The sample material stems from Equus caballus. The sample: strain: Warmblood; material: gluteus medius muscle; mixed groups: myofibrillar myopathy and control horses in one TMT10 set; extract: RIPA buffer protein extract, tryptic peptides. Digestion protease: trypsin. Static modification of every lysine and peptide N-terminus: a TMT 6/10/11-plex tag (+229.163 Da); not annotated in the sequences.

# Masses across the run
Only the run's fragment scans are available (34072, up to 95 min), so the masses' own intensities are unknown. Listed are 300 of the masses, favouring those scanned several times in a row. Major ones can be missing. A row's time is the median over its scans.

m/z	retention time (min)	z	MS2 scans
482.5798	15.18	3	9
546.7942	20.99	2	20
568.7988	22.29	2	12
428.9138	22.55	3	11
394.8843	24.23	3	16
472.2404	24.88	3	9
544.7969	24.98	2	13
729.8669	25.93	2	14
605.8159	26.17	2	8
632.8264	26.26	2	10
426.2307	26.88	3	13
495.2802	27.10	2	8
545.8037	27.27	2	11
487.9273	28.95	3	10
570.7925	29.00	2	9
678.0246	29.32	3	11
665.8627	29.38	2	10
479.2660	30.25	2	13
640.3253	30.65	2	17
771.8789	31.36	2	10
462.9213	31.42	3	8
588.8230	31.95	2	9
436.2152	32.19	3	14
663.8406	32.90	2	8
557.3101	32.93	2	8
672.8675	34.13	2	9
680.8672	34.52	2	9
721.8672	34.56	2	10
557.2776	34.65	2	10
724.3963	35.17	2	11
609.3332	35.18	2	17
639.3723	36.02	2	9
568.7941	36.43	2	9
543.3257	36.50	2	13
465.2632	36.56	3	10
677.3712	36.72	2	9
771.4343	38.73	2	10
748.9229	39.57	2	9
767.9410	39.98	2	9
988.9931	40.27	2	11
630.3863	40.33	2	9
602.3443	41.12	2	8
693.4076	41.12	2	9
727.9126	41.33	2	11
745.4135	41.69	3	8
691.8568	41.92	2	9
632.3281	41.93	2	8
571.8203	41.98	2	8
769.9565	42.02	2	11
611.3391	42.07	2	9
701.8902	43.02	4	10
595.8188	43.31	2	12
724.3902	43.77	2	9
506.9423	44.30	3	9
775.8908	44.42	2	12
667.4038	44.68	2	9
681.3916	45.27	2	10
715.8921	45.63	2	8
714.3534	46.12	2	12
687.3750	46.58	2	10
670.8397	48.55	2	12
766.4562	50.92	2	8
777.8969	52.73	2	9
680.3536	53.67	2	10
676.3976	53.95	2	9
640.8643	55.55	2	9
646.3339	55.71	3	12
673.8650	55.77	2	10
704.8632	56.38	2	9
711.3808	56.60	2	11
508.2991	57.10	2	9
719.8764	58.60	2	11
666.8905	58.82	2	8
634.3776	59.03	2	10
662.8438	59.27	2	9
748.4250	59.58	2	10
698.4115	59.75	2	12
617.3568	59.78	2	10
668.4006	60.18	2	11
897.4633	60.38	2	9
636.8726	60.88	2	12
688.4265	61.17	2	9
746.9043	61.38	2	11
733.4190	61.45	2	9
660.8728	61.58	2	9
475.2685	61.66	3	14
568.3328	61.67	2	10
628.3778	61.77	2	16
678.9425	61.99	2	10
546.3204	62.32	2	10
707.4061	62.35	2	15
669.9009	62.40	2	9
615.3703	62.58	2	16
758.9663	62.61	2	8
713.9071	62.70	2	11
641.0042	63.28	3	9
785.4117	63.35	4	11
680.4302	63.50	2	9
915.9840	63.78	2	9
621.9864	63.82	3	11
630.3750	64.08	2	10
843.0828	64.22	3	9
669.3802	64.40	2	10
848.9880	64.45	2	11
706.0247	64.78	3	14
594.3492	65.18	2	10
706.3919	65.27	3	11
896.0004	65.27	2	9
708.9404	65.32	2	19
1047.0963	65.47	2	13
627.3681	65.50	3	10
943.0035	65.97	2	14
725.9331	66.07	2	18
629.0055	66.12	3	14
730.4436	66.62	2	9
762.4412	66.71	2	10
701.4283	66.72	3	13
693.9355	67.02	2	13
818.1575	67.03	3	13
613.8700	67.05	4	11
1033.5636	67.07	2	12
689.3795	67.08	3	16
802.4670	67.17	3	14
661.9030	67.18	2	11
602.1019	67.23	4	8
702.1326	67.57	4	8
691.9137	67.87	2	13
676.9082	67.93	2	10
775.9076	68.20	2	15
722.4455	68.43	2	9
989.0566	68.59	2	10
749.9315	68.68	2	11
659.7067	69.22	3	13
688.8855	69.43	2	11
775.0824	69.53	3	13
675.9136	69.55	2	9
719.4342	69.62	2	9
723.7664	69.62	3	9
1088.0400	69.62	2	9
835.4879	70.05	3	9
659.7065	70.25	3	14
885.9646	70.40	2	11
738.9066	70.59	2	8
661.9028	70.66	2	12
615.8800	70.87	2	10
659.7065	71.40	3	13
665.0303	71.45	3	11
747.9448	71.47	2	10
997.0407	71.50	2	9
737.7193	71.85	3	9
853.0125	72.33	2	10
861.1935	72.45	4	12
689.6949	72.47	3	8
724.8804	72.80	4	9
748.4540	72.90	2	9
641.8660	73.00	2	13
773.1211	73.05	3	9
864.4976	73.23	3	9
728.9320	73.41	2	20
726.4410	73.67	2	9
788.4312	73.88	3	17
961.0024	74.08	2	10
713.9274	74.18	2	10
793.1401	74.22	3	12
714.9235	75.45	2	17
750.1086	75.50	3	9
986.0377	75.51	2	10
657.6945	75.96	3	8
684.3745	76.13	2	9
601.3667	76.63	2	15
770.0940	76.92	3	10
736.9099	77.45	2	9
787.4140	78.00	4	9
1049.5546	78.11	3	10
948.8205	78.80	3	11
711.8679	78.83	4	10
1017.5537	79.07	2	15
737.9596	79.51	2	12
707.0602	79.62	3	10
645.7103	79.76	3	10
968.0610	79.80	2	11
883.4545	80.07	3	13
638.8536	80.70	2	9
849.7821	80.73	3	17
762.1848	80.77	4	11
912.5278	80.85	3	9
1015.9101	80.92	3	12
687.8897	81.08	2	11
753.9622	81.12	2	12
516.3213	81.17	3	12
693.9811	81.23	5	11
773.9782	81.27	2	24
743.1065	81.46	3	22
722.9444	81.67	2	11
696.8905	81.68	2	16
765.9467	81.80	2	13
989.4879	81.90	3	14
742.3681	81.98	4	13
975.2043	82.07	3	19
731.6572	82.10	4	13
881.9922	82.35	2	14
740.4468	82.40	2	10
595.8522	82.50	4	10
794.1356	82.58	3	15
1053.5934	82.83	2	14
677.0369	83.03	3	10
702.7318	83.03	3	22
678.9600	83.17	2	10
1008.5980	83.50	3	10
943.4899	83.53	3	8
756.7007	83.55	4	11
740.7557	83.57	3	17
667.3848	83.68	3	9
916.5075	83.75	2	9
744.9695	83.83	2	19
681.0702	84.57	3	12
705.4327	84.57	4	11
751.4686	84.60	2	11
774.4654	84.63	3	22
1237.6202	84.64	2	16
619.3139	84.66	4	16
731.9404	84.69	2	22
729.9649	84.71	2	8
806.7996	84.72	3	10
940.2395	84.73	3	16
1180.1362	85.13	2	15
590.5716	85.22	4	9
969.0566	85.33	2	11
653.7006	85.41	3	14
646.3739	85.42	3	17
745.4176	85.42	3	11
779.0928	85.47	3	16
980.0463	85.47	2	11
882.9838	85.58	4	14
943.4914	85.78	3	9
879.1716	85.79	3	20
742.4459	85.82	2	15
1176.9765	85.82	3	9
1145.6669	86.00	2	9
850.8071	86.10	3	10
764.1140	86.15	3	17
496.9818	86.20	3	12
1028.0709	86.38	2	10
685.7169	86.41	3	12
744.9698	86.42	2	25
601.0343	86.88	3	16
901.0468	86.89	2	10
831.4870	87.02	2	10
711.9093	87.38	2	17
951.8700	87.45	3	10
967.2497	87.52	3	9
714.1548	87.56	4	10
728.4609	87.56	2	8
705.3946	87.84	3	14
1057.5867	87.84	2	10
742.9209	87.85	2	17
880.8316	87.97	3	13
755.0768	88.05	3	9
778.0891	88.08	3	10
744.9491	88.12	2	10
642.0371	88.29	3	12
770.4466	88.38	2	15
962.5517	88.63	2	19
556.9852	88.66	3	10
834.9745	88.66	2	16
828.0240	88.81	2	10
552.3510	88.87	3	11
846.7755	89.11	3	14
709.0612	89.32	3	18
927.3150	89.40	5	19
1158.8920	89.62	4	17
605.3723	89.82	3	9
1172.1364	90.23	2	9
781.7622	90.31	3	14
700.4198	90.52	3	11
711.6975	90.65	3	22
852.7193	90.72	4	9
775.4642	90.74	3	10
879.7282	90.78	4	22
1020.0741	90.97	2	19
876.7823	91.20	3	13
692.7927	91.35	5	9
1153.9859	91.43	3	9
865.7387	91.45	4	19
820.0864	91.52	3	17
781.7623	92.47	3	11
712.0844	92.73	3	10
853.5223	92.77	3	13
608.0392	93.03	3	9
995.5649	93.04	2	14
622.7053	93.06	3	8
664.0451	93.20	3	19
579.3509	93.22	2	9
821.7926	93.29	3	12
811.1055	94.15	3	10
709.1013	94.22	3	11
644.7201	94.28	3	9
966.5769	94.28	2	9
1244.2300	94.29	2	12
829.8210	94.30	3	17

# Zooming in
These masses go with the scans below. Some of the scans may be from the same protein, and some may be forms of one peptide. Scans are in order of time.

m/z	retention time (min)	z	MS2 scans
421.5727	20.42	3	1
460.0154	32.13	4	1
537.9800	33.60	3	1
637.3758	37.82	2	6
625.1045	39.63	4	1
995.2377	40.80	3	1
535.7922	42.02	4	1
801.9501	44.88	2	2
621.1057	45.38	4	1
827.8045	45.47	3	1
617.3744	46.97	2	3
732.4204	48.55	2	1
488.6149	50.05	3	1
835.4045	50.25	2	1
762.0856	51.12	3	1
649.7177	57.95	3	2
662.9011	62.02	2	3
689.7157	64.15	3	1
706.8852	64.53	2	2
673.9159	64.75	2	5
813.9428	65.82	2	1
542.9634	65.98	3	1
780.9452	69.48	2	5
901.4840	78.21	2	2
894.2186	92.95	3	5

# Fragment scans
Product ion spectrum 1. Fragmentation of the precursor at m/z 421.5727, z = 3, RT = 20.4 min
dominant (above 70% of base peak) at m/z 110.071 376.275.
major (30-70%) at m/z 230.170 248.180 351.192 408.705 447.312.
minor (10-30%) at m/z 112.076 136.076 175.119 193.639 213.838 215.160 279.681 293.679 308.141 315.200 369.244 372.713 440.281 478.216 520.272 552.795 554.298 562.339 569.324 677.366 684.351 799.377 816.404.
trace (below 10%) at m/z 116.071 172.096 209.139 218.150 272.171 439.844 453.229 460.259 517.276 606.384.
Ion assignments: b1^2+ 193.64; intact tag 230.17; b3^2+ 293.68; b4^2+ 351.19; y1 376.28; b5^2+ 408.71; b2-NH3 440.28; y2 447.31; y3 562.34; b3-NH3 569.32; y4 677.37; b4-NH3 684.35; b5-NH3 799.38; b5 816.40
Leading candidate: RAEDDAK (confidence 99%)

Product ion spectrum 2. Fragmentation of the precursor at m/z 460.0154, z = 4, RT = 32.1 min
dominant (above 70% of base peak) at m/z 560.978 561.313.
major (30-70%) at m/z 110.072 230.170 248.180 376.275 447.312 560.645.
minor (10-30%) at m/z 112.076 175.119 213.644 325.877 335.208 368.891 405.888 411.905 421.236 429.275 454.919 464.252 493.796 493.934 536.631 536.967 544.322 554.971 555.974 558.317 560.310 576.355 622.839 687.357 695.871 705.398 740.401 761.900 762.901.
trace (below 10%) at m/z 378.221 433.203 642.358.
Ion assignments: intact tag 230.17; b4^3+ 335.21; y1 376.28; b5^3+ 378.22; b6^3+ 421.24; b3-NH3^2+ 429.28; y2 447.31; b7^3+ 464.25; b4-NH3^2+ 493.80; b5-NH3^2+ 558.32; y3 576.36; b6-NH3^2+ 622.84; b7-NH3^2+ 687.36; b7^2+ 695.87; y4 705.40
Leading candidate: MRKEEEEAK (confidence 99%)

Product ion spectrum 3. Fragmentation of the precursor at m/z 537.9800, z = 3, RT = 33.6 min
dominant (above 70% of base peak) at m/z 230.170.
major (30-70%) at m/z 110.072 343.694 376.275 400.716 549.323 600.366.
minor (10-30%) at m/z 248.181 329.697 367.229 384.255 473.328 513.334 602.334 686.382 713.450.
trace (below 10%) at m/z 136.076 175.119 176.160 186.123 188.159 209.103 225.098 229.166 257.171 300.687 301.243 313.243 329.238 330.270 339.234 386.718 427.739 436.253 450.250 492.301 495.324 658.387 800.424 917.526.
Ion assignments: Imm-H 110.07; Imm-Y 136.08; internal SH 225.10; intact tag 230.17; y2^2+ 257.17; y3^2+ 300.69; a1 301.24; b1 329.24; b4^2+ 343.69; y1 376.28; b5^2+ 400.72; b6^2+ 450.25; b2 492.30; y2-H2O 495.32; y2 513.33; b3 549.32; y3 600.37; a4 658.39; b4 686.38; y4 713.45; b5 800.42
Leading candidate: VYGHNVISHK (confidence 99%)

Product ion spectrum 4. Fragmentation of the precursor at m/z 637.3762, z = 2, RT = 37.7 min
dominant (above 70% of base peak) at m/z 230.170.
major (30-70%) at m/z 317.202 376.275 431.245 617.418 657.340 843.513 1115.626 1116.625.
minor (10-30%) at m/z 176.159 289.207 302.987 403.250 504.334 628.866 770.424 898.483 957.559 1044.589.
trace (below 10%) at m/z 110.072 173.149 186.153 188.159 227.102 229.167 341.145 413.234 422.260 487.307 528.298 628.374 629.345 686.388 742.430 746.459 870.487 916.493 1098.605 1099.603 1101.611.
Ion assignments: internal PE 227.10; intact tag 230.17; a1 289.21; b1 317.20; internal NPE 341.15; y1 376.28; a2 403.25; b2-H2O 413.23; y5^2+ 422.26; b2 431.25; y2-NH3 487.31; y2 504.33; b3 528.30; y3 617.42; precursor-H2O^2+ 628.37; precursor-NH3^2+ 628.87; a4 629.35; b4 657.34; a5 742.43; y4 746.46; b5 770.42; y5 843.51; a6 870.49; b6 898.48; y6 957.56
Leading candidate: SNPELQK (confidence 99%)

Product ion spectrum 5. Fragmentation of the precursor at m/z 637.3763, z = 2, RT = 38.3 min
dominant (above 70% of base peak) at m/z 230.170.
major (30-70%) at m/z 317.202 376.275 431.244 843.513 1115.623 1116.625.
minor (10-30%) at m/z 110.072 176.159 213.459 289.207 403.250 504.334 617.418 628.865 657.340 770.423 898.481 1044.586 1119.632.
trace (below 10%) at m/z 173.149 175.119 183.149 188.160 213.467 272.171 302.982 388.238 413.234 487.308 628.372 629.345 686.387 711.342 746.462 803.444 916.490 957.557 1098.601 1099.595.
The same precursor as scan 4. The peaks in common include that scan's b5, b6, y1, y2, y3, y4, y5 and y6.
Ion assignments: intact tag 230.17; a1 289.21; b1 317.20; y1 376.28; a2 403.25; b2-H2O 413.23; b2 431.24; y2-NH3 487.31; y2 504.33; y3 617.42; precursor-H2O^2+ 628.37; precursor-NH3^2+ 628.87; a4 629.35; b4 657.34; y4 746.46; b5 770.42; y5 843.51; b6 898.48; y6 957.56
Leading candidate: SNPELQK (confidence 99%)

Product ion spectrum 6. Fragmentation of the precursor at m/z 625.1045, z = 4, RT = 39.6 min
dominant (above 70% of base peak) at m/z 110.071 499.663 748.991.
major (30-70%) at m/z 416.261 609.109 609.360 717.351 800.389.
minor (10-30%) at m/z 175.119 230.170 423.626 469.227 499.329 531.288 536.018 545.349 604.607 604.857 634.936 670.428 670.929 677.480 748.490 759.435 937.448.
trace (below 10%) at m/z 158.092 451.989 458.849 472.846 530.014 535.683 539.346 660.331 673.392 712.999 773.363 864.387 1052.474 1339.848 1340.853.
Ion assignments: Imm-H 110.07; y1-NH3 158.09; y1 175.12; intact tag 230.17; y3 416.26; b5^3+ 423.63; b2^2+ 472.85; b7^3+ 499.66; y4 531.29; b8^3+ 545.35; precursor-CH4SO^4+ 609.11; precursor-CH4SO^4+ iso1 609.36; b5^2+ 634.94; y5 660.33; y6 717.35; b7^2+ 748.99; y7-CH4SO 800.39; y7 864.39; y8-CH4SO 937.45; y9-CH4SO 1052.47
Leading candidate: KKPLNIDHM[Oxidation]GEDQLR (confidence 99%)

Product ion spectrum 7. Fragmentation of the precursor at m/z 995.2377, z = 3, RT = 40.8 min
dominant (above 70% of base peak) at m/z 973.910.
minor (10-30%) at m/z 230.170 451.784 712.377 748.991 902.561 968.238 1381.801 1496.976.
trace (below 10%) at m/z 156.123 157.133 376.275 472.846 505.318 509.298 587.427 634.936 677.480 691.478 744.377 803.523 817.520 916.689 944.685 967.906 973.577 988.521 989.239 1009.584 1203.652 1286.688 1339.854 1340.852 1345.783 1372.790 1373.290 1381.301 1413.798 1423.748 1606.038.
Compared with scan 6, the neutral mass is about 486.30 Da heavier. Recurring here: scan 6's b2^2+, b5^2+ and b7^2+. Shifted by that mass: that scan's y3 to 902.56 (y5 here), y6 to 1203.65 (y8 here).
Ion assignments: intact tag 230.17; y1 376.28; y5^2+ 451.78; b2^2+ 472.85; y2 505.32; y6^2+ 509.30; b1 587.43; b5^2+ 634.94; b6^2+ 691.48; y10-CH4SO^2+ 712.38; y10^2+ 744.38; b7^2+ 748.99; b8^2+ 817.52; y5 902.56; a2 916.69; b2 944.69; precursor-CH4SO^3+ 973.91; precursor-H2O^3+ 989.24; y8 1203.65; y9-CH4SO 1286.69; y10-CH4SO 1423.75; b7 1496.98
Leading candidate: KKPLNIDHM[Oxidation]GEDQLREK (confidence 99%)

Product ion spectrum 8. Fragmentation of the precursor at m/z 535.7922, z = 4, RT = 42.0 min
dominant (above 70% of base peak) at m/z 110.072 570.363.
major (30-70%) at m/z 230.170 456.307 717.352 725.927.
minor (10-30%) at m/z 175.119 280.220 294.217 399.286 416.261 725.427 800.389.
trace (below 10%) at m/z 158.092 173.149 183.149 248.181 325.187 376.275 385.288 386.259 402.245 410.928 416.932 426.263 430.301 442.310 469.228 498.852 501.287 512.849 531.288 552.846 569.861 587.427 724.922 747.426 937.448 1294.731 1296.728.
Compared with scan 6, this peptide measures about 357.25 Da lighter. Shared peaks include scan 6's y1, y3, y4 and y6. Shifted by that mass, divided by the ion's charge: that scan's b2^2+ to 294.22 (b1^2+ here), b5^2+ to 456.31 (b4^2+ here), b7^2+ to 570.36 (b6^2+ here), b8^3+ to 426.26 (b7^3+ here).
Ion assignments: Imm-H 110.07; y1-NH3 158.09; y1 175.12; intact tag 230.17; b1^2+ 294.22; internal PLN 325.19; b3^2+ 399.29; y3 416.26; b7^3+ 426.26; b4^2+ 456.31; b5^2+ 512.85; y4 531.29; b6^2+ 570.36; b1 587.43; y6 717.35; y7-CH4SO 800.39; y8-CH4SO 937.45
Leading candidate: KPLNIDHM[Oxidation]GEDQLR (confidence 99%)

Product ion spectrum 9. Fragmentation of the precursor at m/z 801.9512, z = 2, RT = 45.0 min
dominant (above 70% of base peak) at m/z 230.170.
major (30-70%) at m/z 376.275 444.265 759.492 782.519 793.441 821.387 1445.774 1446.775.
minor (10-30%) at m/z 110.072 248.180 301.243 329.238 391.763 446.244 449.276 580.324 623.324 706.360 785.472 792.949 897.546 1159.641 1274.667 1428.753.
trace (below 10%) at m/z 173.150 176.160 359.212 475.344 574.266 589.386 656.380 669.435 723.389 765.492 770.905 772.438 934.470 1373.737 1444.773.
Ion assignments: Imm-H 110.07; intact tag 230.17; a1 301.24; b1 329.24; y1 376.28; y4^2+ 391.76; b2 444.27; y5^2+ 449.28; y7^2+ 580.32; y3 669.44; b4 706.36; y4-NH3 765.49; y4 782.52; precursor-H2O^2+ 792.95; precursor-NH3^2+ 793.44; b5 821.39; y5 897.55; b6 934.47; y7 1159.64; y8 1274.67
Leading candidate: VDFDDIHRK (confidence 99%)

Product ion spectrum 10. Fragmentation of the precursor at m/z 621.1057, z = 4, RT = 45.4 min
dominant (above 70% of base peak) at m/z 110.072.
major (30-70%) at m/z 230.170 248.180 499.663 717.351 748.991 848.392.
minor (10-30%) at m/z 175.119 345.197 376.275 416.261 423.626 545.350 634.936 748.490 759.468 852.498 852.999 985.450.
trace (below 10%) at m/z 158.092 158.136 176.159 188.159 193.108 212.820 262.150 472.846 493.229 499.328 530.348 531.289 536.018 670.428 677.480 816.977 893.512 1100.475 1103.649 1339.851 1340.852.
Relative to scan 6, the neutral mass is about 16.00 Da lighter. Shared peaks include that scan's b5^3+, b7^2+, b7^3+, b8^3+, y1, y3, y4 and y6. Moved by the same mass: that scan's y7 to 848.39.
Ion assignments: Imm-H 110.07; y1-NH3 158.09; y1 175.12; intact tag 230.17; y3 416.26; b5^3+ 423.63; b2^2+ 472.85; y8^2+ 493.23; b7^3+ 499.66; y4 531.29; b8^3+ 545.35; b5^2+ 634.94; y6 717.35; b7^2+ 748.99; y7 848.39; y8 985.45; y9 1100.48
Leading candidate: KKPLNIDHMGEDQLR (confidence 99%)

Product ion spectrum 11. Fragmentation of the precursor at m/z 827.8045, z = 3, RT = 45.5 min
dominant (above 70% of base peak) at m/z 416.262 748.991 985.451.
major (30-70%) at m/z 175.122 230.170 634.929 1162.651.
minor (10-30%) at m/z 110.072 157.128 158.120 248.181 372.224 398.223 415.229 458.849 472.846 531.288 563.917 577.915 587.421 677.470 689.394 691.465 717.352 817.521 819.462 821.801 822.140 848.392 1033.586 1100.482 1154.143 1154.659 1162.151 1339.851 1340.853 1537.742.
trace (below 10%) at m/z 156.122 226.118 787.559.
Same neutral mass as scan 10, in a different charge state and at about the same time. Recurring here: that scan's b2^2+, b7^2+, y3, y4, y6, y7, y8 and y9.
Ion assignments: Imm-H 110.07; intact tag 230.17; y3 416.26; b2^2+ 472.85; y4 531.29; b4^2+ 577.92; y6 717.35; b7^2+ 748.99; b8^2+ 817.52; precursor-H2O^3+ 821.80; precursor-NH3^3+ 822.14; y7 848.39; y8 985.45; b12^2+ 1033.59; y9 1100.48; y13 1537.74
Leading candidate: KKPLNIDHMGEDQLR (confidence 99%)

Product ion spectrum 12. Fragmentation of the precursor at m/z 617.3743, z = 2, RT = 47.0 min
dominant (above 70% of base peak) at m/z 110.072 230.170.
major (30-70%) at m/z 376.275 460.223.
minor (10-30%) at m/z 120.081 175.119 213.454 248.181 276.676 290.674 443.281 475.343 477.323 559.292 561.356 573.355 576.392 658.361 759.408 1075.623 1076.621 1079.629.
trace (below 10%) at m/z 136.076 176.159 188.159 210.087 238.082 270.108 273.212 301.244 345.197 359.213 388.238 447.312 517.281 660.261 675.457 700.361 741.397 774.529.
Ion assignments: intact tag 230.17; b1 345.20; y1 376.28; b2 460.22; y2 475.34; b3 559.29; y3 576.39; b4 658.36; y4 675.46; b5-H2O 741.40; b5 759.41; y5 774.53
Leading candidate: DDVVTVK (confidence 99%)

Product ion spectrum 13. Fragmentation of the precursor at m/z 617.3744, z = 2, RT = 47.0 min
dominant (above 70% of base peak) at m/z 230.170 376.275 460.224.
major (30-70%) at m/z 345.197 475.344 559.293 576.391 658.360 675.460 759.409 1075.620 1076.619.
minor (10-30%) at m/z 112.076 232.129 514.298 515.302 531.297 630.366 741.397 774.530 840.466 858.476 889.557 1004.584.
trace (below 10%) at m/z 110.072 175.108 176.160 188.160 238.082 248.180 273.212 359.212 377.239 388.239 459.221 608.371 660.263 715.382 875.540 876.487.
Same precursor as scan 12 and at about the same time. Recurring here: that scan's b3, b4, b5, y1, y2, y3, y4 and y5.
Ion assignments: intact tag 230.17; b1 345.20; y1 376.28; b2 460.22; y2 475.34; a3 531.30; b3 559.29; y3 576.39; precursor-H2O^2+ 608.37; a4 630.37; b4 658.36; y4 675.46; b5-H2O 741.40; b5 759.41; y5 774.53; b6-H2O 840.47; b6 858.48; y6 889.56
Leading candidate: DDVVTVK (confidence 99%)

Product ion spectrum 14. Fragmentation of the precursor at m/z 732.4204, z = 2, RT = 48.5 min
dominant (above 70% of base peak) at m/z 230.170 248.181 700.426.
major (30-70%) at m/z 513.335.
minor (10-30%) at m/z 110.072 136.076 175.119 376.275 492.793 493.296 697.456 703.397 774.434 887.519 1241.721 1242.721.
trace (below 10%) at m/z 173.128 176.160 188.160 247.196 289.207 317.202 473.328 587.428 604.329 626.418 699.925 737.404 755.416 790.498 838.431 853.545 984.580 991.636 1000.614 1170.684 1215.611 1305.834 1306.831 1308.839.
Ion assignments: Imm-H 110.07; intact tag 230.17; a1 289.21; b1 317.20; y1 376.28; y2 513.34; b4-CH4SO 604.33; y3 626.42; y4 697.46; precursor-CH4SO^2+ 700.43; b5-CH4SO 703.40; b6-CH4SO 774.43; b6 838.43; y6 853.55; b7-CH4SO 887.52; y7 1000.61
Leading candidate: SM[Oxidation]FGVAIHK (confidence 99%)

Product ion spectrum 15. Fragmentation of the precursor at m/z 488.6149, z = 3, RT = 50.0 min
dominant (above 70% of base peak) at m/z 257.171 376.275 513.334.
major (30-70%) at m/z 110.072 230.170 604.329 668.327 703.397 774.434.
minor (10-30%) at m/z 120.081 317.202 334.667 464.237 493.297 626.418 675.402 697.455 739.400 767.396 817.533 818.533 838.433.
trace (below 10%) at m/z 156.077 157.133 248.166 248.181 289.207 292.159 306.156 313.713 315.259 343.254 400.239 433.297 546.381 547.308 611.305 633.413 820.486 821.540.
Same neutral mass as scan 14, at another charge. Recurring here: that scan's b1, b6, y1, y2, y3 and y4.
Ion assignments: Imm-H 110.07; Imm-F 120.08; intact tag 230.17; y2^2+ 257.17; a1 289.21; y3^2+ 313.71; b1 317.20; y1 376.28; b2-CH4SO 400.24; b2 464.24; y2 513.33; b3-CH4SO 547.31; b4-CH4SO 604.33; b3 611.31; y3 626.42; b4 668.33; y4 697.46; b5-CH4SO 703.40; a5 739.40; b5 767.40; b6-CH4SO 774.43; b6 838.43
Leading candidate: SM[Oxidation]FGVAIHK (confidence 99%)

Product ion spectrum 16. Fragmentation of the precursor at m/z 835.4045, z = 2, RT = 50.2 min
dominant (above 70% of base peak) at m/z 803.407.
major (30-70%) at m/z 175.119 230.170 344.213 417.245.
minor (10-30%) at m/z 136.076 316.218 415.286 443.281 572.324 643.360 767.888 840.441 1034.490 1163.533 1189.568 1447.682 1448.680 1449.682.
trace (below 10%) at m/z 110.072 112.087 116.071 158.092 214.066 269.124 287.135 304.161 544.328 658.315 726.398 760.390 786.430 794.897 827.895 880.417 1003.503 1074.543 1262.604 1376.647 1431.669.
Ion assignments: Imm-R-NH3 112.09; Imm-Y 136.08; y1-NH3 158.09; y1 175.12; intact tag 230.17; y2-NH3 287.14; y2 304.16; a1 316.22; b1 344.21; a2 415.29; y3 417.25; b2 443.28; a3 544.33; b3 572.32; b4 643.36; b5-CH4SO 726.40; precursor-CH4SO^2+ 803.41; b6-CH4SO 840.44; y7 880.42; b7-CH4SO 1003.50; y9-CH4SO 1034.49; b8-CH4SO 1074.54; y10-CH4SO 1163.53; b9-CH4SO 1189.57; y11-CH4SO 1262.60
Leading candidate: NVEAM[Oxidation]NYADIER (confidence 99%)

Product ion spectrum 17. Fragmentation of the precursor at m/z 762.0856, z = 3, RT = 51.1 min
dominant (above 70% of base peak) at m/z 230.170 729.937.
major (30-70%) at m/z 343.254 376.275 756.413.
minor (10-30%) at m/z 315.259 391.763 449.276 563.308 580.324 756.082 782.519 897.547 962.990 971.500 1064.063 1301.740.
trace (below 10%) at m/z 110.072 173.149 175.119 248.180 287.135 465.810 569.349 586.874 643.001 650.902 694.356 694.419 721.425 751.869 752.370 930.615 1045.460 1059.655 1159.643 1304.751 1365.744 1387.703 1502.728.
Against scan 9, this peptide measures about 681.35 Da heavier. Recurring here: that scan's y1, y4, y4^2+, y5, y5^2+, y7 and y7^2+. Moved by the same mass: that scan's b4 to 1387.70 (b10 here), b5 to 1502.73 (b11 here).
Ion assignments: Imm-H 110.07; intact tag 230.17; a1 315.26; b1 343.25; y1 376.28; y4^2+ 391.76; y5^2+ 449.28; b8^2+ 563.31; b3 569.35; y7^2+ 580.32; b10^2+ 694.36; b11^2+ 751.87; b11^2+ iso1 752.37; precursor-H2O^3+ 756.08; precursor-NH3^3+ 756.41; y4 782.52; y5 897.55; y14-NH3^2+ 962.99; y14^2+ 971.50; y7 1159.64; b10 1387.70; b11 1502.73
Leading candidate: IPEGERVDFDDIHRK (confidence 90%)

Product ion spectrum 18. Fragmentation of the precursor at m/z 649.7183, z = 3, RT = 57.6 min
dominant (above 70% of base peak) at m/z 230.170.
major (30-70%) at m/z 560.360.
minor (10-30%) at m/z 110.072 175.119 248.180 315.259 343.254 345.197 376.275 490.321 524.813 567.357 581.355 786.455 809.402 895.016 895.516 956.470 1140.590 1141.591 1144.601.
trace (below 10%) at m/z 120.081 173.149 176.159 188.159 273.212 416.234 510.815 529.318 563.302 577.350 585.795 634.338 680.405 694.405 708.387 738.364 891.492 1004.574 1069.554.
Ion assignments: Imm-F 120.08; intact tag 230.17; b1 345.20; y1 376.28; b2 416.23; b6^2+ 524.81; y3 560.36; b3 563.30; b7^2+ 581.36; b4 634.34; b9^2+ 694.41; y5 786.46
Leading candidate: DAFAGKLPEPSK (confidence 99%)

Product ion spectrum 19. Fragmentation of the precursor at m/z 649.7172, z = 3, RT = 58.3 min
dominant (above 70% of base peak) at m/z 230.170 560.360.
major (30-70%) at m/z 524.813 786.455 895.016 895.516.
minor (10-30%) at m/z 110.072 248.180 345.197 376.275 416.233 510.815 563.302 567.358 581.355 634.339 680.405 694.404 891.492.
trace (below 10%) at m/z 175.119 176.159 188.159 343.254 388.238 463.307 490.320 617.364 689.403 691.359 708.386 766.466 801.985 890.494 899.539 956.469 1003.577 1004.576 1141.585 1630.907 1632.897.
Same precursor as scan 18. Shared peaks include that scan's b3, b4, b6^2+, b7^2+, b9^2+, y1, y3 and y5.
Ion assignments: intact tag 230.17; b1 345.20; y1 376.28; a2 388.24; b2 416.23; y2 463.31; b6^2+ 524.81; y3 560.36; b3 563.30; b7^2+ 581.36; b4 634.34; y4 689.40; b5 691.36; b9^2+ 694.40; y10^2+ 766.47; y5 786.46; y11^2+ 801.99; y6 899.54
Leading candidate: DAFAGKLPEPSK (confidence 99%)

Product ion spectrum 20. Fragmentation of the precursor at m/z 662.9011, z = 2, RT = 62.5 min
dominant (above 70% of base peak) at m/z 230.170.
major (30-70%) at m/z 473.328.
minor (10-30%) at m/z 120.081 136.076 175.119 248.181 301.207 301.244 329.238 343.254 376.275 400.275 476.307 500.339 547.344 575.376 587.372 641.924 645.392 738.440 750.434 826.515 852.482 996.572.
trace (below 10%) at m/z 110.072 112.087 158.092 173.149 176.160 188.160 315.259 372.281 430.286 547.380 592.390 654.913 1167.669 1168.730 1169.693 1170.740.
Ion assignments: Imm-F 120.08; Imm-Y 136.08; intact tag 230.17; a1 301.24; b1 329.24; y1 376.28; y2 473.33; b2 476.31; a3 547.38; b3 575.38; y3 587.37; b4 738.44; y4 750.43; b5 852.48; y6 996.57
Leading candidate: VFVYNPK (confidence 99%)

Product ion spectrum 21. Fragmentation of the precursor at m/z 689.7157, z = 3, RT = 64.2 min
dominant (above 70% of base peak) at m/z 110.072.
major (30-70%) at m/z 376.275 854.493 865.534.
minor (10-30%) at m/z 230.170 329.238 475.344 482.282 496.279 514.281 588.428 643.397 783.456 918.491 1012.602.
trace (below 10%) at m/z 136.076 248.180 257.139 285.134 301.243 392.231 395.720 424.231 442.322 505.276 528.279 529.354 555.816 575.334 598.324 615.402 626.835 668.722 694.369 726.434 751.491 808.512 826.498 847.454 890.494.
Ion assignments: Imm-H 110.07; Imm-Y 136.08; intact tag 230.17; internal HF-CO 257.14; internal HF 285.13; a1 301.24; b1 329.24; y1 376.28; b2 442.32; y2 475.34; b8^2+ 528.28; b3 529.35; y8^2+ 575.33; y3 588.43; a4 615.40; b4 643.40; b5-CH4SO 726.43; y4 751.49; b6-CH4SO 783.46; y5 808.51; b6 847.45; b7-CH4SO 854.49; y6 865.53; a7 890.49; b7 918.49; y7 1012.60
Leading candidate: VLSNM[Oxidation]GAHFGGYLVK (confidence 99%)

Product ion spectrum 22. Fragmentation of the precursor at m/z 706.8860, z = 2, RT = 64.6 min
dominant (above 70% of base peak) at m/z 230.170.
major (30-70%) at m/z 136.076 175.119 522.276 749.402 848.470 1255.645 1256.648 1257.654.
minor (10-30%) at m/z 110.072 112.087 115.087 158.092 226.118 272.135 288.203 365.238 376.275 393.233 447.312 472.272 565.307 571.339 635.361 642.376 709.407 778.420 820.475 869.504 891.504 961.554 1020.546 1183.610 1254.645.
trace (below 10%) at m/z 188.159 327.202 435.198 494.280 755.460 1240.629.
Ion assignments: Imm-R-NH3 112.09; Imm-Y 136.08; y1-NH3 158.09; y1 175.12; intact tag 230.17; y2-NH3 272.14; internal INV 327.20; a1 365.24; b1 393.23; y3-NH3 435.20; a2 494.28; b2 522.28; y4 565.31; b3 635.36; b4 749.40; y6 778.42; a5 820.48; b5 848.47; y7 891.50; b6 961.55; y8 1020.55
Leading candidate: YEINVLYNR (confidence 99%)
Further peaks fit a co-eluting peptide: NQVALNPQNTVFDAK/3 at m/z 706.39, with y1 376.28; y2 447.31; b2 472.27; b3 571.34; b4 642.38; y4 709.41; b5 755.46; b6 869.50

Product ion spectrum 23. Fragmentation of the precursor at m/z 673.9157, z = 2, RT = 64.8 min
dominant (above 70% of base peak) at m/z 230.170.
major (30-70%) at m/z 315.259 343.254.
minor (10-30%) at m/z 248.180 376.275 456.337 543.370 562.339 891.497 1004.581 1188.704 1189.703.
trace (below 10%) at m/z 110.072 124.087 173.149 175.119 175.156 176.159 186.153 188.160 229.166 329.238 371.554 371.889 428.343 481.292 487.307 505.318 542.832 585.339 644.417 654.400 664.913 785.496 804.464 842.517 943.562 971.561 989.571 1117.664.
Ion assignments: intact tag 230.17; a1 315.26; b1 343.25; y1 376.28; a2 428.34; b2 456.34; y2-H2O 487.31; y2 505.32; b3 543.37; y3 562.34; b4-H2O 654.40; precursor-H2O^2+ 664.91; b5 785.50; y5 804.46; b6 842.52; y6 891.50; a7 943.56; b7 971.56; y7 1004.58
Leading candidate: IISELGEK (confidence 99%)

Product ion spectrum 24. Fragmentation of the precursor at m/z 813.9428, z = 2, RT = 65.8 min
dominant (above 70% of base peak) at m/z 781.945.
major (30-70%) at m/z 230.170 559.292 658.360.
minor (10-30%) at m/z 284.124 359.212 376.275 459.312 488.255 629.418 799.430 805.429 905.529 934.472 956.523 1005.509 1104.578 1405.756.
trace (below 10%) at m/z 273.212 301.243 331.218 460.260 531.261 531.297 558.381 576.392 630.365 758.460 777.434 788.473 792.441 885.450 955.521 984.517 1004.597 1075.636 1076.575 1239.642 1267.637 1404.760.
Ion assignments: intact tag 230.17; a1 331.22; b1 359.21; y1 376.28; y2-CH4SO 459.31; a2 460.26; b2 488.26; a3 531.30; y3-CH4SO 558.38; b3 559.29; y4-CH4SO 629.42; a4 630.37; b4 658.36; y5-CH4SO 758.46; a5 777.43; precursor-CH4SO^2+ 781.95; b5 805.43; y6-CH4SO 905.53; b6 934.47; y7-CH4SO 1004.60; b7 1005.51; y8-CH4SO 1075.64; a8 1076.58; b8 1104.58
Leading candidate: EEAVFEAVM[Oxidation]K (confidence 99%)

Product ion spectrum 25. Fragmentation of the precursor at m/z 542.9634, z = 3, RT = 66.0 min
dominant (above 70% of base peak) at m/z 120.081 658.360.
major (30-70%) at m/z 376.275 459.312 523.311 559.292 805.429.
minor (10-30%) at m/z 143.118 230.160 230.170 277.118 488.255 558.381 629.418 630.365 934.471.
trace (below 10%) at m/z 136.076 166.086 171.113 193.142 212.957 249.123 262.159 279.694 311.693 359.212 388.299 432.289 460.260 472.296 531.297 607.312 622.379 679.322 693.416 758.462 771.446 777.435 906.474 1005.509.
The same neutral mass as scan 24, at another charge and at about the same time. Shared peaks include scan 24's b1, b2, b3, b4, b5, b6, b7 and y1.
Ion assignments: Imm-F 120.08; internal AV-CO 143.12; internal AV 171.11; y2-CH4SO^2+ 230.16; intact tag 230.17; internal FE-CO 249.12; y2^2+ 262.16; internal FE 277.12; y3-CH4SO^2+ 279.69; y3^2+ 311.69; b1 359.21; y1 376.28; y2-CH4SO 459.31; a2 460.26; b2 488.26; y2 523.31; a3 531.30; y3-CH4SO 558.38; b3 559.29; y3 622.38; y4-CH4SO 629.42; a4 630.37; b4 658.36; y4 693.42; y5-CH4SO 758.46; a5 777.44; b5 805.43; a6 906.47; b6 934.47; b7 1005.51
Leading candidate: EEAVFEAVM[Oxidation]K (confidence 99%)

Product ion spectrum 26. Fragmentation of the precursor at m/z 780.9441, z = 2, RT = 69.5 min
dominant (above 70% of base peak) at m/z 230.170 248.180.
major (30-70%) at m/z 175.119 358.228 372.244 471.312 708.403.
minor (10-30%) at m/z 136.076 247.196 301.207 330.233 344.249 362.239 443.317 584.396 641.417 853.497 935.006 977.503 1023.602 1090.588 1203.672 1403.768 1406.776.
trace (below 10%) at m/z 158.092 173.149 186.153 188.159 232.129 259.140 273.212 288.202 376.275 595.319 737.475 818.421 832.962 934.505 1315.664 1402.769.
Ion assignments: y1-NH3 158.09; y1 175.12; intact tag 230.17; y2 288.20; a2 330.23; b2 358.23; a3 443.32; b3 471.31; y7 934.51; y8 1090.59; y9 1203.67
Leading candidate: GALREFLQELR (confidence 90%)

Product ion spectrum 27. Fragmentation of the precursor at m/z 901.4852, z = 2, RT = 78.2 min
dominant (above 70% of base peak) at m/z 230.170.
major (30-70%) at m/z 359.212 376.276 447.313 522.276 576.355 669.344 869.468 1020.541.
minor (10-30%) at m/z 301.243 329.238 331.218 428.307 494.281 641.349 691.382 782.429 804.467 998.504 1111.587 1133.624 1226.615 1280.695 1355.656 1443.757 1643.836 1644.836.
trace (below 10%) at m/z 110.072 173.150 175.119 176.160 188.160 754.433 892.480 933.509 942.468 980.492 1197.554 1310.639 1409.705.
Ion assignments: intact tag 230.17; a1 331.22; b1 359.21; y1 376.28; y2 447.31; a2 494.28; b2 522.28; y3 576.36; a3 641.35; b3 669.34; y4 691.38; a4 754.43; b4 782.43; y5 804.47; b5 869.47; precursor-H2O^2+ 892.48; y6 933.51; b6-H2O 980.49; b6 998.50; y7 1020.54; b7 1111.59; y8 1133.62; b8 1226.62; y9 1280.70; b9 1355.66; y10 1443.76
Leading candidate: EYFLSEIDEAK (confidence 99%)

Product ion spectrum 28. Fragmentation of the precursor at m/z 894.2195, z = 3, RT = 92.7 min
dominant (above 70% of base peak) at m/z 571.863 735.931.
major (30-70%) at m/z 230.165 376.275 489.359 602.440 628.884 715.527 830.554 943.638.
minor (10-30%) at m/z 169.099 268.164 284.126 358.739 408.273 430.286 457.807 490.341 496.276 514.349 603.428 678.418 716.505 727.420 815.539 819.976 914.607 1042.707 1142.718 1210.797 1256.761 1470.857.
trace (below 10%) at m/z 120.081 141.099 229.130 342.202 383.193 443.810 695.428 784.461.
Ion assignments: internal PA 169.10; internal PAV 268.16; internal DPA 284.13; internal LDL 342.20; b2^2+ 358.74; y1 376.28; internal VDPA 383.19; b3^2+ 408.27; b4^2+ 457.81; y2 489.36; internal PAVLD 496.28; b5^2+ 514.35; b6^2+ 571.86; y3 602.44; b7^2+ 628.88; b8^2+ 678.42; y4 715.53; b9-NH3^2+ 727.42; b9^2+ 735.93; b10^2+ 784.46; b3 815.54; b11^2+ 819.98; y5 830.55; b4 914.61; y6 943.64; y7 1042.71; b6 1142.72; y9 1210.80; b7 1256.76; b9 1470.86
Leading candidate: KEVVLDNVDPAVLDLIIK (confidence 99%)

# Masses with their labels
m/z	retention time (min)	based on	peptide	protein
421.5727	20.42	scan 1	RAEDDAK	TNNT1
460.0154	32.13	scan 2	MRKEEEEAK	TNNT1
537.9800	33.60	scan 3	VYGHNVISHK	KLHL41
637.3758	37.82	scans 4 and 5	SNPELQK	KLHL41
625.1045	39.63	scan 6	KKPLNIDHM[Oxidation]GEDQLR	TNNT1
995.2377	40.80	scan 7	KKPLNIDHM[Oxidation]GEDQLREK	TNNT1
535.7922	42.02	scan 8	KPLNIDHM[Oxidation]GEDQLR	TNNT1
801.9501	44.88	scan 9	VDFDDIHRK	TNNT1
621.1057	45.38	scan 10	KKPLNIDHMGEDQLR	TNNT1
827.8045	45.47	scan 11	KKPLNIDHMGEDQLR	TNNT1
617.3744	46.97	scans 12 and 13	DDVVTVK	DLST
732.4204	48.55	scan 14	SM[Oxidation]FGVAIHK	KLHL41
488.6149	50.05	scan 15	SM[Oxidation]FGVAIHK	KLHL41
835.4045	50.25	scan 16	NVEAM[Oxidation]NYADIER	DLST
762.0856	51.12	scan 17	IPEGERVDFDDIHRK	TNNT1
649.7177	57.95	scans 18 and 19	DAFAGKLPEPSK	KLHL41
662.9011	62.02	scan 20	VFVYNPK	KLHL41
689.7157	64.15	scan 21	VLSNM[Oxidation]GAHFGGYLVK	TNNT1
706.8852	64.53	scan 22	YEINVLYNR	TNNT1
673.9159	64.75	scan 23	IISELGEK	DLST
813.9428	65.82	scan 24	EEAVFEAVM[Oxidation]K	KLHL41
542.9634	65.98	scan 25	EEAVFEAVM[Oxidation]K	KLHL41
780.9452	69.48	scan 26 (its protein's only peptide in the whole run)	GALREFLQELR	CROCC (rests on one peptide)
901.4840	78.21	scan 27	EYFLSEIDEAK	KLHL41
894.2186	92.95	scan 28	KEVVLDNVDPAVLDLIIK	KLHL41

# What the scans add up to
- Scans 1, 2, 6, 7, 8, 9, 10, 11, 17, 21 and 22: 9 peptides of Troponin T, slow skeletal muscle (TNNT1, A0A5F5PEL3). These scans cover residues 46-60, 124-132, 134-140, 144-158, 181-197 and 224-232 of its 253 residues.
- Scans 3, 4, 5, 14, 15, 18, 19, 20, 24, 25, 27 and 28: 8 peptides of Kelch-like protein 41 (KLHL41, F6W4S0). These scans cover residues 84-94, 96-113, 217-226, 268-274, 281-292, 461-470, 489-495 and 510-518 of its 630 residues.
- Scans 12, 13, 16 and 23: 3 peptides of Dihydrolipoyllysine-residue succinyltransferase component of 2-oxoglutarate dehydrogenase complex, mitochondrial (DLST, A0A3Q2H146). These scans cover residues 156-162 and 423-442 of its 542 residues.